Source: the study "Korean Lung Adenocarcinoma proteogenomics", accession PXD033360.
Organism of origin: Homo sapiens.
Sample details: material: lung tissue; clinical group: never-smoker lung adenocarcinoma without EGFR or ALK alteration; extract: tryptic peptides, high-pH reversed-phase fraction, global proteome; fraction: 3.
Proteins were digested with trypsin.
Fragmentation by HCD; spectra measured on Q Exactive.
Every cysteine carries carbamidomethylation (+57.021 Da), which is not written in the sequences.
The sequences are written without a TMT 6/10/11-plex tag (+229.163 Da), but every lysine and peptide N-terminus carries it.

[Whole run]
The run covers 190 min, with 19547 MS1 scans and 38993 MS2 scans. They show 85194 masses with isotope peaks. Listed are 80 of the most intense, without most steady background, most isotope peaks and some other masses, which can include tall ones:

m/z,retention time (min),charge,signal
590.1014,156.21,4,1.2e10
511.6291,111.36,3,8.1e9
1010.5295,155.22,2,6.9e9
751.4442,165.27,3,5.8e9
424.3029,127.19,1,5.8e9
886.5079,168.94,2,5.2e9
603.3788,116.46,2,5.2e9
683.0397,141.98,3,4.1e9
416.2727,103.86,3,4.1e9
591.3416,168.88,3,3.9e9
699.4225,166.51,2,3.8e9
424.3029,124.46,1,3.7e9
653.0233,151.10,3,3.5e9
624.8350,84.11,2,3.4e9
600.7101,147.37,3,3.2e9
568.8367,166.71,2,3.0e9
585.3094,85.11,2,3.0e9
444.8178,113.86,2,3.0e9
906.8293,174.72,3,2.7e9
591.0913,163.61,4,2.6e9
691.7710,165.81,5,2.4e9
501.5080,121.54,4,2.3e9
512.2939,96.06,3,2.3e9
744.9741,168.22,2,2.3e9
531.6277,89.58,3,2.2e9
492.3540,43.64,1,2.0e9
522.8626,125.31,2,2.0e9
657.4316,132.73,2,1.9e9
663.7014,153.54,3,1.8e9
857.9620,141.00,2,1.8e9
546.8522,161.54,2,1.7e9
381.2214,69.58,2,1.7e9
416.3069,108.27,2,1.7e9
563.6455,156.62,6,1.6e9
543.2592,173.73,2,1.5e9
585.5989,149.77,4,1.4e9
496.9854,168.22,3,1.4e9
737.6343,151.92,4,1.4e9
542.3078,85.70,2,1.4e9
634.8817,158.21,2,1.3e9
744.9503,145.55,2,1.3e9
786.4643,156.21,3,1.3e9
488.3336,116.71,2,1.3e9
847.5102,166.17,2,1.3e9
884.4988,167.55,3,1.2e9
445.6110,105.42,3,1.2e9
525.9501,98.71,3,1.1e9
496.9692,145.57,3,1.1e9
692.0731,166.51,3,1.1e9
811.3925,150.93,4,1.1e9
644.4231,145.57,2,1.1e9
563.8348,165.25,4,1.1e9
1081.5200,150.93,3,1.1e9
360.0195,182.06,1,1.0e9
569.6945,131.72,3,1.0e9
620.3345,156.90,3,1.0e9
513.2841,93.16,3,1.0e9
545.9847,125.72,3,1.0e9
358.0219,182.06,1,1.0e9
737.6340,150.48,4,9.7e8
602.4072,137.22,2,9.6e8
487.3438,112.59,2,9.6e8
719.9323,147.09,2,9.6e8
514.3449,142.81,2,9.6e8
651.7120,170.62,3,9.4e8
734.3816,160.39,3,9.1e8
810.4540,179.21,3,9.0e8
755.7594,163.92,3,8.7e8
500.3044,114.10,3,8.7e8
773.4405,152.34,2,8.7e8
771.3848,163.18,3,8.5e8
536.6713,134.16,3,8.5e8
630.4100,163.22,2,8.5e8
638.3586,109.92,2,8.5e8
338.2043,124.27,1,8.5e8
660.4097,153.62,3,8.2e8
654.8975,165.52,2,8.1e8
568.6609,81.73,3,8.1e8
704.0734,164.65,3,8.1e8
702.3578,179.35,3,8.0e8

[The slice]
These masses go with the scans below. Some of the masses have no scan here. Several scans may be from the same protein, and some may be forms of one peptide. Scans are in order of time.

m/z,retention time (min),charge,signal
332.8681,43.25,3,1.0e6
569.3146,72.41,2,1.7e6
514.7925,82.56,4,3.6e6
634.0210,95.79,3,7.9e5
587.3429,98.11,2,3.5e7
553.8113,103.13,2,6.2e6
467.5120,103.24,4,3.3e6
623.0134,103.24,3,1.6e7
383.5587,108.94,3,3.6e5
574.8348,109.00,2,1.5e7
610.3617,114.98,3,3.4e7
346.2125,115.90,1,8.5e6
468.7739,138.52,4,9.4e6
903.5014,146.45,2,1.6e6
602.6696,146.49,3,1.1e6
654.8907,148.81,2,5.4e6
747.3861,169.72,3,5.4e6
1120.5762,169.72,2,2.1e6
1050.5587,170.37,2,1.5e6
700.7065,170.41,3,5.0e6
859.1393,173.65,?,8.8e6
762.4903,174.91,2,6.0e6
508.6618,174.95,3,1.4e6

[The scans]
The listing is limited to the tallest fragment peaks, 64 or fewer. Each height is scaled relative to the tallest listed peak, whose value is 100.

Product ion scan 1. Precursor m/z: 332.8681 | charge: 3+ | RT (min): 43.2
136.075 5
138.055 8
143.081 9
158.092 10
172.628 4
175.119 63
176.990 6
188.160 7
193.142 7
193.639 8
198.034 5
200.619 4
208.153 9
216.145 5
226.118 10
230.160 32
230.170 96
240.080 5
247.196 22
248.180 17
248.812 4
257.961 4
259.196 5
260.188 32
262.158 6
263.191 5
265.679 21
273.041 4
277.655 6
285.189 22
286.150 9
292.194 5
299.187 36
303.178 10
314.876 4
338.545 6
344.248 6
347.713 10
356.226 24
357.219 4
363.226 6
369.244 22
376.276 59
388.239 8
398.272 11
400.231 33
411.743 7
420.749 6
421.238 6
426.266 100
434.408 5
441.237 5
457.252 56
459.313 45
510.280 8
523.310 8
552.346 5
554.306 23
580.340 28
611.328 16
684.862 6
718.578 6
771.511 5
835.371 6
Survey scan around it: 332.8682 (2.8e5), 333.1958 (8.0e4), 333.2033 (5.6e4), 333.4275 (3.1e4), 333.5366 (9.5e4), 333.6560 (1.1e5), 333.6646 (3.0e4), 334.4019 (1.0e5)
Proposed peptide: RGPGPQR
Confidence: 0.99
Identified fragments: {"b2-NH3": 426.266, "whole tag": 230.170, "y1": 175.119, "y4": 457.252, "b4^2": 299.187, "y3": 400.231, "b4-NH3": 580.340, "y5": 554.306, "y6": 611.328, "y2": 303.178, "b5^2": 347.713, "y1-NH3": 158.092, "int PQ": 226.118, "y2-NH3": 286.150, "b1^2": 193.639, "b6^2": 411.743, "y5^2": 277.655, "y3^2": 200.619}

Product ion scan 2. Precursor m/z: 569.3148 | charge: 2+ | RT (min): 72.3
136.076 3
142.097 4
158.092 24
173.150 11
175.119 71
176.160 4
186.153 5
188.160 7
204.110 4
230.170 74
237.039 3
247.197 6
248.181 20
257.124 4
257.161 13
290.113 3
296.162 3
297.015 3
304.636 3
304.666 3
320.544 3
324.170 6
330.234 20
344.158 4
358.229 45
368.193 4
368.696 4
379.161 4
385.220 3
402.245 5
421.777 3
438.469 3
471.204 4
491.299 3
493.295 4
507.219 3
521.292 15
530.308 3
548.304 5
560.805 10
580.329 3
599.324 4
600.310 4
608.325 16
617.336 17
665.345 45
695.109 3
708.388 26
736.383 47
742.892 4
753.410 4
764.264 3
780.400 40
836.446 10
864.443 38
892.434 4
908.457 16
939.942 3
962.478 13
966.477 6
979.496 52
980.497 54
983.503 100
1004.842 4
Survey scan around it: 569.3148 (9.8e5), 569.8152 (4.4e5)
Proposed peptide: QYSGAQVR
Confidence: 0.99
Identified fragments: {"whole tag": 230.170, "y1": 175.119, "b5": 736.383, "b4": 665.345, "b1": 358.229, "y7": 780.400, "b6": 864.443, "a5": 708.388, "y1-NH3": 158.092, "a1": 330.234, "y6": 617.336, "b3": 608.325, "b2": 521.292, "y2-NH3": 257.161, "a6": 836.446, "parent-NH3^2": 560.805, "y3": 402.245, "int SGAQ": 344.158, "y6-H2O": 599.324, "a2": 493.295, "int GAQ": 257.124, "int YSGA": 379.161, "y6-NH3": 600.310, "y3-NH3": 385.220, "a3": 580.329, "y5": 530.308, "imm Y": 136.076}

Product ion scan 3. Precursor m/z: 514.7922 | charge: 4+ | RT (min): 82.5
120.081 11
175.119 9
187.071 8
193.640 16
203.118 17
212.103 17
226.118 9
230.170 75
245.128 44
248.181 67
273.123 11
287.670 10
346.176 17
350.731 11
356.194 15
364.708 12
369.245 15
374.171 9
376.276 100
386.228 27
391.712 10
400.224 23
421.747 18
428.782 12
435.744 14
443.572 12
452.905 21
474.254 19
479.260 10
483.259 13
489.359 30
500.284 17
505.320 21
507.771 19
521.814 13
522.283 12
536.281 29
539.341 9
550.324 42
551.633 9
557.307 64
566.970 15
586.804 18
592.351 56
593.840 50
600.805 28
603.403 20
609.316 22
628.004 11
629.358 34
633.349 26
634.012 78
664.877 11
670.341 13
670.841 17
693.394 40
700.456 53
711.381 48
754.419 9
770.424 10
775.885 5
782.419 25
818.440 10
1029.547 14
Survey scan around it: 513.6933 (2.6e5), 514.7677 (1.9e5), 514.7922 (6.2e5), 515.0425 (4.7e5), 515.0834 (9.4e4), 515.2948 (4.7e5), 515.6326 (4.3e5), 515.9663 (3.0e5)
Proposed peptide: RMGPGAASGGERPNLK
Confidence: 0.99
Identified fragments: {"y1": 376.276, "whole tag": 230.170, "b3-NH3": 557.307, "y4": 700.456, "y9^2": 593.840, "b5-NH3": 711.381, "y8^2": 550.324, "y12^2": 693.394, "y10^2": 629.358, "y2": 489.359, "b10^2": 536.281, "b11^2": 600.805, "b6-NH3": 782.419, "b6^2": 400.224, "b12^3": 452.905, "y3": 603.403, "b9^2": 507.771, "b12-NH3^2+i": 670.841, "b2-NH3": 500.284, "int PN": 212.103, "b1^2": 193.640, "b5-NH3^2": 356.194, "b7^2": 435.744, "y7^2": 521.814, "b12-NH3^2": 670.341, "y5^2": 428.782, "b5^2": 364.708, "y4^2": 350.731, "y11^2": 664.877, "y14^2": 770.424, "b3^2": 287.670, "b6-NH3^2": 391.712, "b8^2": 479.260, "int PGA": 226.118, "int GE": 187.071, "b14-NH3^2": 775.885}

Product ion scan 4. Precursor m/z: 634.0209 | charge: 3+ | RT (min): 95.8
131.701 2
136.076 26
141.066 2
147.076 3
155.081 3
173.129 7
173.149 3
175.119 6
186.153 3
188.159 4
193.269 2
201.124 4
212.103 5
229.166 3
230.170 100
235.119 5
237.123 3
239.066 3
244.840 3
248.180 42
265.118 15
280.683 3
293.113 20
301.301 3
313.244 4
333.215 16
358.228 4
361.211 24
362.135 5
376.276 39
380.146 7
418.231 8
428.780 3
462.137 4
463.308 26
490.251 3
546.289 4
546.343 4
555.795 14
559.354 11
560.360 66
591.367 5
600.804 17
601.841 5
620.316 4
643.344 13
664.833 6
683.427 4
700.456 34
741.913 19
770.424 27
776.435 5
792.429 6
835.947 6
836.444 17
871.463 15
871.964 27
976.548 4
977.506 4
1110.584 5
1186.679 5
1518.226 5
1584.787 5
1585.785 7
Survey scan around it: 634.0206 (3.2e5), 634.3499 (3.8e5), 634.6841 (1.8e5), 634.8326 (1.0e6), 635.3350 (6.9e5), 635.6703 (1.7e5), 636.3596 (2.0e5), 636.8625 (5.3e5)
Against scan 3, the neutral mass is about 156.10 Da lighter. The peaks in common include that scan's y1, y4, y5^2 and y14^2.
Proposed peptide: MGPGAASGGERPNLK
Confidence: 0.99
Identified fragments: {"whole tag": 230.170, "y1": 376.276, "y4": 700.456, "y14^2": 770.424, "b1": 361.211, "y13^2": 741.913, "b11^2": 600.804, "a1": 333.215, "b5": 643.344, "b2": 418.231, "int GPG": 212.103, "y9": 1186.679, "y4-NH3": 683.427, "y5^2": 428.780}

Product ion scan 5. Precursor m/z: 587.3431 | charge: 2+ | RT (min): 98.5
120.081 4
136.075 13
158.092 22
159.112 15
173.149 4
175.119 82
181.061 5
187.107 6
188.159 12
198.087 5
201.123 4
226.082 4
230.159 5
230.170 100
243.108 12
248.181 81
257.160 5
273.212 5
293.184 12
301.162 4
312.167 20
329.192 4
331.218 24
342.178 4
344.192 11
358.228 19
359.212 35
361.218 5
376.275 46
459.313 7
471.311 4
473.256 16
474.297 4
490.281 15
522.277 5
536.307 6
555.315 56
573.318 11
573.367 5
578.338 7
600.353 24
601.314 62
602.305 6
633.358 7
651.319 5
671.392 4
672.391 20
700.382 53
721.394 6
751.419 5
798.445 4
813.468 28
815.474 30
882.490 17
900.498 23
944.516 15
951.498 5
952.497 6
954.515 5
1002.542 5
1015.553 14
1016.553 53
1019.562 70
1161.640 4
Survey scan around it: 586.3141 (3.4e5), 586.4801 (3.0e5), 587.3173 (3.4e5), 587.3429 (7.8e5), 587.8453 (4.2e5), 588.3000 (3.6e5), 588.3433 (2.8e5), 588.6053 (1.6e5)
Proposed peptide: ENQVLSVR
Confidence: 0.99
Identified fragments: {"whole tag": 230.170, "y1": 175.119, "b3": 601.314, "b4": 700.382, "b1": 359.212, "y7": 815.474, "b5": 813.468, "a1": 331.218, "b6": 900.498, "y1-NH3": 158.092, "a4": 672.391, "b6-H2O": 882.490, "b2": 473.256, "a3": 573.318, "y3-NH3": 344.192, "parent-H2O^2": 578.338, "y5": 573.367, "y2-NH3": 257.160, "y3": 361.218, "y7-NH3": 798.445, "int NQV": 342.178}

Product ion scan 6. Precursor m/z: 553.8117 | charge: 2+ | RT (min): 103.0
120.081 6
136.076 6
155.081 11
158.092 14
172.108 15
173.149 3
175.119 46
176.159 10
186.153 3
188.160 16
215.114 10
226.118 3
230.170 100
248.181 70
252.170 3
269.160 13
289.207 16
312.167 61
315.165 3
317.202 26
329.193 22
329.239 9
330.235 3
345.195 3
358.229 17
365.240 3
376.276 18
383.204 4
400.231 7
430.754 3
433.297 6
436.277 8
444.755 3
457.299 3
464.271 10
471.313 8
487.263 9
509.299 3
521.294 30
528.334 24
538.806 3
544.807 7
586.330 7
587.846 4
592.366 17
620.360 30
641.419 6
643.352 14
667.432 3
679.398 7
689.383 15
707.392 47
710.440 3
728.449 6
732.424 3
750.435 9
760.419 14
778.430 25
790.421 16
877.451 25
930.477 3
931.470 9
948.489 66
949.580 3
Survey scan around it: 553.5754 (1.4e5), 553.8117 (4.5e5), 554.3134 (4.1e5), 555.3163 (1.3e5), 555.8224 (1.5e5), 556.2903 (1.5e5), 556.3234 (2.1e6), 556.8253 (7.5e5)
Proposed peptide: SFGVSAPGR
Confidence: 0.99
Identified fragments: {"whole tag": 230.170, "y3-NH3": 312.167, "b5": 707.392, "y1": 175.119, "b4": 620.360, "b3": 521.294, "b1": 317.202, "b6": 778.430, "y3": 329.193, "a4": 592.366, "a1": 289.207, "y8": 790.421, "b5-H2O": 689.383, "b6-H2O": 760.419, "y1-NH3": 158.092, "y7": 643.352, "int PG": 155.081, "y2-NH3": 215.114, "b2": 464.271, "a6": 750.435, "y5": 487.263, "a2": 436.277, "y4": 400.231, "parent-H2O^2": 544.807, "y6": 586.330, "a5": 679.398, "imm F": 120.081, "y4-NH3": 383.204, "int APG": 226.118, "int GVSA": 315.165}

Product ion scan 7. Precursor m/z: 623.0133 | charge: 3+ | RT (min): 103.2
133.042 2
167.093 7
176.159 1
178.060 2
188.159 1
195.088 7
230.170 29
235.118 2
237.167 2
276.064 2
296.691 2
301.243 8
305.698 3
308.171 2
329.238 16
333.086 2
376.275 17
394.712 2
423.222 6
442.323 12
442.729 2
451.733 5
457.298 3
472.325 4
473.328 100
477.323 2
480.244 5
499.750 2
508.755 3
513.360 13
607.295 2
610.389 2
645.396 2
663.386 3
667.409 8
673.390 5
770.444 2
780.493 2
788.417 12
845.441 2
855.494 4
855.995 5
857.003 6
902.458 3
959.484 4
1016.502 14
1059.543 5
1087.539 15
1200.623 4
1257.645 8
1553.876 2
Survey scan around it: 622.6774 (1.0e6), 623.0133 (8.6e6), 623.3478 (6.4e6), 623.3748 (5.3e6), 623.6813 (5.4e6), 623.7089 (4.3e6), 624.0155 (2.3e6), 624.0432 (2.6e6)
Proposed peptide: VIACDGGGGALGHPK
Confidence: 0.99
Identified fragments: {"y2": 473.328, "whole tag": 230.170, "y1": 376.275, "b1": 329.238, "b10": 1087.539, "b9": 1016.502, "b3": 513.360, "b2": 442.323, "b5": 788.417, "a1": 301.243, "y4": 667.409, "b12": 1257.645, "int GH-CO": 167.093, "int GH": 195.088, "b4": 673.390, "a10": 1059.543, "b11": 1200.623, "b8": 959.484, "b7": 902.458, "y3^2": 305.698, "y3": 610.389, "b6": 845.441, "y5": 780.493, "int LGH": 308.171, "a4": 645.396, "imm C(cam)": 133.042, "int HP": 235.118, "int CD": 276.064, "int CDG": 333.086, "y2^2": 237.167}

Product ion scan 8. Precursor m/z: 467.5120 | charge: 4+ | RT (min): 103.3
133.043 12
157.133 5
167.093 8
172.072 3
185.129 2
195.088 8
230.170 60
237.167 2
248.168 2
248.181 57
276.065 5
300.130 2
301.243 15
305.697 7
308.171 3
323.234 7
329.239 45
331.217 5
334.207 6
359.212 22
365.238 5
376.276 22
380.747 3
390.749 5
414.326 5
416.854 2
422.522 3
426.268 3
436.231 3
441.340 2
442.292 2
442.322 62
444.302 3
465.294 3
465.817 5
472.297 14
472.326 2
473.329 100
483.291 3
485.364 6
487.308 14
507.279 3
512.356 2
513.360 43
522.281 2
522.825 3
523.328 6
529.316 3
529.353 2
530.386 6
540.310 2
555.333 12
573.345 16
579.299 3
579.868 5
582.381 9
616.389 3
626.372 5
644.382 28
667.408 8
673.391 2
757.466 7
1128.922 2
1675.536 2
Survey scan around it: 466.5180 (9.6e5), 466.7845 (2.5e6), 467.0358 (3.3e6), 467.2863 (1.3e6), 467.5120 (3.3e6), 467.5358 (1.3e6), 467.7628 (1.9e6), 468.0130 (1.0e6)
The same neutral mass as scan 7, at another charge and at about the same time. The peaks in common include that scan's b2, b3, b4, y1, y2, y2^2, y3^2 and y4.
Proposed peptide: VIACDGGGGALGHPK
Confidence: 0.99
Identified fragments: {"y2": 473.329, "b2": 442.322, "whole tag": 230.170, "b1": 329.239, "b3": 513.360, "y1": 376.276, "a1": 301.243, "imm C(cam)": 133.043, "int GH-CO": 167.093, "int GH": 195.088, "y4": 667.408, "y3^2": 305.697, "y4^2": 334.207, "a3": 485.364, "y5^2": 390.749, "int IA-CO": 157.133, "int CD": 276.065, "a2": 414.326, "int LGH": 308.171, "int GGG": 172.072, "y6^2": 426.268, "y8^2": 483.291, "y10^2": 540.310, "int IA": 185.129, "y2^2": 237.167, "b4": 673.391}

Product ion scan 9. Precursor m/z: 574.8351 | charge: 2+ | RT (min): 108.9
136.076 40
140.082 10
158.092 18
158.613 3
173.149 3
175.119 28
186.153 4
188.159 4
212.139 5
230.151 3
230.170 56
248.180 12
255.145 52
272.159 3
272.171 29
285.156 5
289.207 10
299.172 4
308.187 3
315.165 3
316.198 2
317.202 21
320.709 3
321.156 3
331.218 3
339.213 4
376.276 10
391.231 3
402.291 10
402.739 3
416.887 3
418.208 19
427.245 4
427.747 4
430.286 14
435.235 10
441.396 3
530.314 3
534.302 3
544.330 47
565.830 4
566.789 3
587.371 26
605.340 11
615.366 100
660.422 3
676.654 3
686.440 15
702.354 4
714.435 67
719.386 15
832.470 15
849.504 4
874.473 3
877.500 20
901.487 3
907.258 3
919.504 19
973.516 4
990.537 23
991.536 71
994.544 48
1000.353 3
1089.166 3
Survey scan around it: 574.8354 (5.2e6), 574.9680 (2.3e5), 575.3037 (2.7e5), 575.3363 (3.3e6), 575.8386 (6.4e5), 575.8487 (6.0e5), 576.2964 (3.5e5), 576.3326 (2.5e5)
Proposed peptide: SLNAVYPR
Confidence: 0.99
Identified fragments: {"b4": 615.366, "b5": 714.435, "whole tag": 230.170, "y2-NH3": 255.145, "b3": 544.330, "imm Y": 136.076, "y2": 272.171, "y1": 175.119, "a4": 587.371, "b1": 317.202, "b6": 877.500, "y3-NH3": 418.208, "y1-NH3": 158.092, "y6": 719.386, "y7": 832.470, "a5": 686.440, "b2": 430.286, "y5": 605.340, "a1": 289.207, "a2": 402.291, "y3": 435.235, "int NAV": 285.156, "y6-NH3": 702.354, "a6": 849.504, "parent-H2O^2": 565.830, "int LNA": 299.172, "y4": 534.302}

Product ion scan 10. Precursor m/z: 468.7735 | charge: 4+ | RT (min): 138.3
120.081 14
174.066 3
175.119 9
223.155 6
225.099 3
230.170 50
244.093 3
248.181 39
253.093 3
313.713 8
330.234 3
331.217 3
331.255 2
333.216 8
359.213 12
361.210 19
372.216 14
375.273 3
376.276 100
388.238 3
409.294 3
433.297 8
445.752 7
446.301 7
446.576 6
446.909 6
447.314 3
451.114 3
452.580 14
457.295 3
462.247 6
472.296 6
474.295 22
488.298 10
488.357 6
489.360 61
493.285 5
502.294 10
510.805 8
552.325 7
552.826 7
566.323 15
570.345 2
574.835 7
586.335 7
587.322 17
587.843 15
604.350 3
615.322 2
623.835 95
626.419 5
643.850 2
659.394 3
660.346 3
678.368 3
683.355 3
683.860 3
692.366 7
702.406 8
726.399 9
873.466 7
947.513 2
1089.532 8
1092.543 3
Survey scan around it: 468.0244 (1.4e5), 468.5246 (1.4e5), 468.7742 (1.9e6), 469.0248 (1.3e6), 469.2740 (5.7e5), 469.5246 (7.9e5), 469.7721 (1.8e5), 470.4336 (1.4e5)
Proposed peptide: ELDRFIQDHLK
Confidence: 0.99
Identified fragments: {"y1": 376.276, "b8^2": 623.835, "y2": 489.360, "whole tag": 230.170, "b3": 587.322, "b7^2": 566.323, "b4^2": 372.216, "imm F": 120.081, "b1": 359.213, "b6^2": 502.294, "b4-NH3": 726.399, "y3^2": 313.713, "b5-NH3": 873.466, "b9^2": 692.366, "b5^2": 445.752, "b2": 472.296, "b6-H2O^2": 493.285, "y3": 626.419, "b9-H2O^2+i": 683.860, "b9-H2O^2": 683.355, "a1": 331.217, "int DH": 253.093, "int QD": 244.093, "int DH-CO": 225.099, "b8-NH3^2": 615.322}

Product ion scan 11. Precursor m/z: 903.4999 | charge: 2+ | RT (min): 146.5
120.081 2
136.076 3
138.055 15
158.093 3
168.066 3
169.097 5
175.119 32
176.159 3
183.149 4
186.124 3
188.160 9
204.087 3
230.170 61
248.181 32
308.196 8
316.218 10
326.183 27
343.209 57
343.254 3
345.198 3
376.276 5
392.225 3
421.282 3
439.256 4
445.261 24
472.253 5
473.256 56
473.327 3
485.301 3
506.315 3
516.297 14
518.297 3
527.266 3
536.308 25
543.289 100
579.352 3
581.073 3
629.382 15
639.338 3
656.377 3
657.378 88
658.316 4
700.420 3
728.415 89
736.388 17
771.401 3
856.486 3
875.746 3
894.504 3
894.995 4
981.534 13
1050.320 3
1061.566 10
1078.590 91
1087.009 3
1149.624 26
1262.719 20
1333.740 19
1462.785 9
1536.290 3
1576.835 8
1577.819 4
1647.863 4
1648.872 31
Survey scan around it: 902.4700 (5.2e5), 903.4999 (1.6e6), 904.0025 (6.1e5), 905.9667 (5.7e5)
Proposed peptide: NEALAPPLLDAEPAR
Confidence: 0.99
Identified fragments: {"y5": 543.289, "y10": 1078.590, "b5": 728.415, "b4": 657.378, "whole tag": 230.170, "y3": 343.209, "b2": 473.256, "y1": 175.119, "y3-NH3": 326.183, "y11": 1149.624, "int PPLLD": 536.308, "a2": 445.261, "y12": 1262.719, "y13": 1333.740, "a4": 629.382, "a3": 516.297, "y9": 981.534, "y10-NH3": 1061.566, "a1": 316.218, "y14": 1462.785, "int PPL": 308.196, "int AP": 169.097, "y4": 472.253, "y6": 658.316, "parent-NH3^2": 894.995, "int PLLD": 439.256, "int PPLL": 421.282, "parent-H2O^2": 894.504, "a5": 700.420, "y1-NH3": 158.093, "b3-NH3": 527.266, "y7": 771.401, "int PLLDAE": 639.338}

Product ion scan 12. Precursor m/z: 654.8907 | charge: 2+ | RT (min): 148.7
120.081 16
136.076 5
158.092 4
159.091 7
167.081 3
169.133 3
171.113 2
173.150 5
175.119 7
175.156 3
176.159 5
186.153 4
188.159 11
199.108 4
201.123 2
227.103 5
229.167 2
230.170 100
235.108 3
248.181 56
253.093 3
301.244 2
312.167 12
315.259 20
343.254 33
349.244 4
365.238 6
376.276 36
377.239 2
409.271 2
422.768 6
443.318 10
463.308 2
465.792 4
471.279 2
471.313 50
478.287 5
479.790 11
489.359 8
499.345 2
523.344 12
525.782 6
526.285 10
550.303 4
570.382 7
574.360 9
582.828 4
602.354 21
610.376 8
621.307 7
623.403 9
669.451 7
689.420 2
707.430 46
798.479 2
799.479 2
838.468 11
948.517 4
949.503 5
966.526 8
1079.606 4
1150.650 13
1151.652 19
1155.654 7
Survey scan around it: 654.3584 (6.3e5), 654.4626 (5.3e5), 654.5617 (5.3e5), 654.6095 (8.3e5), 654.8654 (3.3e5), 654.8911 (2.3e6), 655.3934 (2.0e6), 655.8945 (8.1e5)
Proposed peptide: LQMPSFK
Confidence: 0.99
Identified fragments: {"whole tag": 230.170, "b2": 471.313, "y4": 707.430, "y1": 376.276, "b1": 343.254, "b3": 602.354, "a1": 315.259, "imm F": 120.081, "y2": 523.344, "y5": 838.468, "a2": 443.318, "a3": 574.360, "y6": 966.526, "y3": 610.376, "y6-NH3": 949.503, "y6-H2O": 948.517, "int SF": 235.108, "y4-H2O": 689.420}

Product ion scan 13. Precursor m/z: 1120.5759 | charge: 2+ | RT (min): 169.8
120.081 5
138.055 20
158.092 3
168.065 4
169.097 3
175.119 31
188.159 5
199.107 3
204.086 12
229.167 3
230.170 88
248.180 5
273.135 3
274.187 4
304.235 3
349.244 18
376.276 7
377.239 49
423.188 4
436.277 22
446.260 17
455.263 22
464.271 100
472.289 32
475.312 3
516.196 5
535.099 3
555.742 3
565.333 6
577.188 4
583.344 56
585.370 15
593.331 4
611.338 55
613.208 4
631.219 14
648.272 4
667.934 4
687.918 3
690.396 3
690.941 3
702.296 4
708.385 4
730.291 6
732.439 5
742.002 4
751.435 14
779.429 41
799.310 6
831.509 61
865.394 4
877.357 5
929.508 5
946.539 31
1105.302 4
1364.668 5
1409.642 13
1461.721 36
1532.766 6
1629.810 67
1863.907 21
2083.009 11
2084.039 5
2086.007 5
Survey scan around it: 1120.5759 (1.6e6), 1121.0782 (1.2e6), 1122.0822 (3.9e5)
Proposed peptide: FSFPAPSSEDDVFIPTVR
Confidence: 0.99
Identified fragments: {"b2": 464.271, "whole tag": 230.170, "y15": 1629.810, "y7": 831.509, "a3": 583.344, "b3": 611.338, "b1": 377.239, "b5": 779.429, "y13": 1461.721, "y4": 472.289, "y1": 175.119, "y8": 946.539, "a2": 436.277, "y4-NH3": 455.263, "y17": 1863.907, "a1": 349.244, "b2-H2O": 446.260, "y5": 585.370, "int PSSEDD": 631.219, "a5": 751.435, "b11": 1409.642, "y14": 1532.766, "y8-NH3": 929.508, "y6": 732.439, "int PSSED": 516.196, "imm F": 120.081, "y12": 1364.668, "b3-H2O": 593.331, "b4": 708.385, "y2": 274.187, "int PT": 199.107, "y1-NH3": 158.092, "int PA": 169.097}

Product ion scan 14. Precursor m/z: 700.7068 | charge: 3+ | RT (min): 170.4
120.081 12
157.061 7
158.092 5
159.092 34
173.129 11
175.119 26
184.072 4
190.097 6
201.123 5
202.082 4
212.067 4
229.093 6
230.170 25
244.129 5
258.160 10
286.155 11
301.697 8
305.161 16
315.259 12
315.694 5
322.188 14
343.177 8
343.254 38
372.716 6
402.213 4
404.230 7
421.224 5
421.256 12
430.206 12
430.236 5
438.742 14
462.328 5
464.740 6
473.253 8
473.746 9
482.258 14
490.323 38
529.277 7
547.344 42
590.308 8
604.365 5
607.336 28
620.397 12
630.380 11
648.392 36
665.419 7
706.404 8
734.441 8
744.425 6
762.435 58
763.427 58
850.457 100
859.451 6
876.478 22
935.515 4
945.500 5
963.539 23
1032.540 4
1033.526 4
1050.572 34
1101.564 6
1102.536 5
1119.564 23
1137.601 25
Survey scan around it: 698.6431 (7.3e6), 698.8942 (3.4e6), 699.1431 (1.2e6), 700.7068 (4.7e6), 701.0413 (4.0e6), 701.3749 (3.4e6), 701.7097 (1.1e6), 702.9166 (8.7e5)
Proposed peptide: LFGTNNSSSISGVWVFR
Confidence: 0.99
Identified fragments: {"y7": 850.457, "y6": 763.427, "b5": 762.435, "b3": 547.344, "b1": 343.254, "b2": 490.323, "b4": 648.392, "imm W": 159.092, "y9": 1050.572, "y4": 607.336, "y1": 175.119, "whole tag": 230.170, "y10": 1137.601, "y8": 963.539, "b9-H2O": 1119.564, "b6": 876.478, "y2-NH3": 305.161, "y2": 322.188, "imm F": 120.081, "a1": 315.259, "int SGVW": 430.206, "y3": 421.256, "a4": 620.397, "int VW": 286.155, "int SI-CO": 173.129, "b4-H2O": 630.380, "int VW-CO": 258.160, "int GVW": 343.177, "a5": 734.441, "y5": 706.404, "y4-NH3": 590.308, "y3-NH3": 404.230, "b6-NH3": 859.451, "int NN": 229.093, "b5-H2O": 744.425, "y1-NH3": 158.092, "int SI": 201.123, "int SGV": 244.129, "a2": 462.328, "b7-H2O": 945.500, "b8-H2O": 1032.540, "int NS": 202.082, "int NS-H2O": 184.072}

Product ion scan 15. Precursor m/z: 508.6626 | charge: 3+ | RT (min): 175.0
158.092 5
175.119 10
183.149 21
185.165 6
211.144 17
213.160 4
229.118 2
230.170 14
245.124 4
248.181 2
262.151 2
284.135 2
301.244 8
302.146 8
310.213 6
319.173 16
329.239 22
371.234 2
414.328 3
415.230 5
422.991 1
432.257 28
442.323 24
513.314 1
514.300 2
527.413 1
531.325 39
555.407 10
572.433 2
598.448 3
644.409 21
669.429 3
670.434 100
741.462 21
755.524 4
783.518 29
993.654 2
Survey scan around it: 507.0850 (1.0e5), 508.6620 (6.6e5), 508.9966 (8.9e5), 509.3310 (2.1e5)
Proposed peptide: VILDLPLVIGSR
Confidence: 0.99
Identified fragments: {"b4": 670.434, "y5": 531.325, "b5": 783.518, "y4": 432.257, "b2": 442.323, "b1": 329.239, "y7": 741.462, "y6": 644.409, "int LP-CO": 183.149, "int LP": 211.144, "y3": 319.173, "whole tag": 230.170, "b3": 555.407, "y1": 175.119, "a1": 301.244, "y3-NH3": 302.146, "int PLV": 310.213, "int LV-CO": 185.165, "y1-NH3": 158.092, "y4-NH3": 415.230, "a5": 755.524, "y2-NH3": 245.124, "int LV": 213.160, "a2": 414.328, "y7^2": 371.234, "b7": 993.654, "y5-NH3": 514.300, "int LD": 229.118, "y2": 262.151, "y5-H2O": 513.314, "a3": 527.413}

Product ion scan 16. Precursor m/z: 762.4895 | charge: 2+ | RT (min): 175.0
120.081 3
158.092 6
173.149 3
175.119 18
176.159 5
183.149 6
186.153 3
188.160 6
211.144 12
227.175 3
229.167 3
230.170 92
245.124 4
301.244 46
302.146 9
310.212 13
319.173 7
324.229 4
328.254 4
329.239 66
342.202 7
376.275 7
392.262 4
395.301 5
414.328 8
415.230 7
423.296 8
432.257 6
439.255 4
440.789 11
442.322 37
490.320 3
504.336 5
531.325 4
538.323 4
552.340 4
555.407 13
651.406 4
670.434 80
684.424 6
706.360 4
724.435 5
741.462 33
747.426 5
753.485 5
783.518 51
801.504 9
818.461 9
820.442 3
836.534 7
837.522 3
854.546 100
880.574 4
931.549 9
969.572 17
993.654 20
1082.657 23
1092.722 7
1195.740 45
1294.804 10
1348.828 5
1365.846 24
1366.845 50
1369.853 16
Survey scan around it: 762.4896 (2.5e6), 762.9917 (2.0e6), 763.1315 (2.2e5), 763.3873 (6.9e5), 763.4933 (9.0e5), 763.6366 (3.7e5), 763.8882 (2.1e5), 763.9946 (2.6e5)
The same neutral mass as scan 15, in a different charge state and at about the same time. Recurring here: that scan's b4, b5, b7, y1, y3, y4, y5 and y7.
Proposed peptide: VILDLPLVIGSR
Confidence: 0.99
Identified fragments: {"y8": 854.546, "whole tag": 230.170, "b4": 670.434, "b1": 329.239, "b5": 783.518, "a1": 301.244, "y11": 1195.740, "b2": 442.322, "y7": 741.462, "y10": 1082.657, "b7": 993.654, "y1": 175.119, "y9": 969.572, "int PLV": 310.212, "b3": 555.407, "int LP": 211.144, "y3-NH3": 302.146, "int LPLV": 423.296, "a2": 414.328, "b8": 1092.722, "y4-NH3": 415.230, "y3": 319.173, "y8-H2O": 836.534, "int ILD": 342.202, "y4": 432.257, "y1-NH3": 158.092, "int LP-CO": 183.149, "y7-NH3": 724.435, "parent-H2O^2": 753.485, "int LDLP": 439.255, "b6": 880.574, "int LPL": 324.229, "y2-NH3": 245.124, "y5": 531.325, "y8-NH3": 837.522, "int IL": 227.175}

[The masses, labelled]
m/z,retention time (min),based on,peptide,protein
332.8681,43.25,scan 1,RGPGPQR,AHNAK2
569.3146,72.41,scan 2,QYSGAQVR,EEF1G
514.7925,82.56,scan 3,RMGPGAASGGERPNLK,RAB1B
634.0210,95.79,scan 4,MGPGAASGGERPNLK,RAB1B (or a close relative)
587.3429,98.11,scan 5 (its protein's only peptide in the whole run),ENQVLSVR,BST2 (rests on one peptide)
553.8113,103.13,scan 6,SFGVSAPGR,AHNAK2
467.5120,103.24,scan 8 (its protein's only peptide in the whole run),VIACDGGGGALGHPK,NDUFS6 (rests on one peptide)
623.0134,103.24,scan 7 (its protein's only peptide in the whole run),VIACDGGGGALGHPK,NDUFS6 (rests on one peptide)
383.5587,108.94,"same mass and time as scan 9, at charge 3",SLNAVYPR,OAS3
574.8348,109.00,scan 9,SLNAVYPR,OAS3
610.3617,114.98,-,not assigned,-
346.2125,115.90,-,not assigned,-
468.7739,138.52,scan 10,ELDRFIQDHLK,OAS3
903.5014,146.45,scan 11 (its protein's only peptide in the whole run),NEALAPPLLDAEPAR,MGAT2 (rests on one peptide)
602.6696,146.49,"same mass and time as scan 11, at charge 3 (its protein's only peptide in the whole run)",NEALAPPLLDAEPAR,MGAT2 (rests on one peptide)
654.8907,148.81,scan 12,LQMPSFK,AHNAK2
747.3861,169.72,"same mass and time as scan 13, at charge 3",FSFPAPSSEDDVFIPTVR,AHNAK2
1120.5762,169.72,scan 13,FSFPAPSSEDDVFIPTVR,AHNAK2
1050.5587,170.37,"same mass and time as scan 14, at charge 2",LFGTNNSSSISGVWVFR,EEF1G
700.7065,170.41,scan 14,LFGTNNSSSISGVWVFR,EEF1G
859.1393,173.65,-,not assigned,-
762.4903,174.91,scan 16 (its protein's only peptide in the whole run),VILDLPLVIGSR,TXNIP (rests on one peptide)
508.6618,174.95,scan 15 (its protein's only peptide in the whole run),VILDLPLVIGSR,TXNIP (rests on one peptide)

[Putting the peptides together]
- Scans 1, 6, 12 and 13: 4 peptides of Protein AHNAK2 (AHNAK2, Q8IVF2). These scans cover residues 271-277, 1414-1420, 1997-2005 and 5394-5411 of its 5795 residues.
- Scans 2 and 14: 2 peptides of Elongation factor 1-gamma (EEF1G, P26641). These scans cover residues 23-30 and 362-378 of its 437 residues.
- Scans 3 and 4: 2 peptides of Ras-related protein Rab-1B (RAB1B, Q9H0U4). These scans cover residues 172-187 of its 201 residues. 1 of the peptides could also come from a close relative.
- Scans 9 and 10: 2 peptides of 2'-5'-oligoadenylate synthase 3 (OAS3, Q9Y6K5). These scans cover residues 371-378 and 415-425 of its 1087 residues.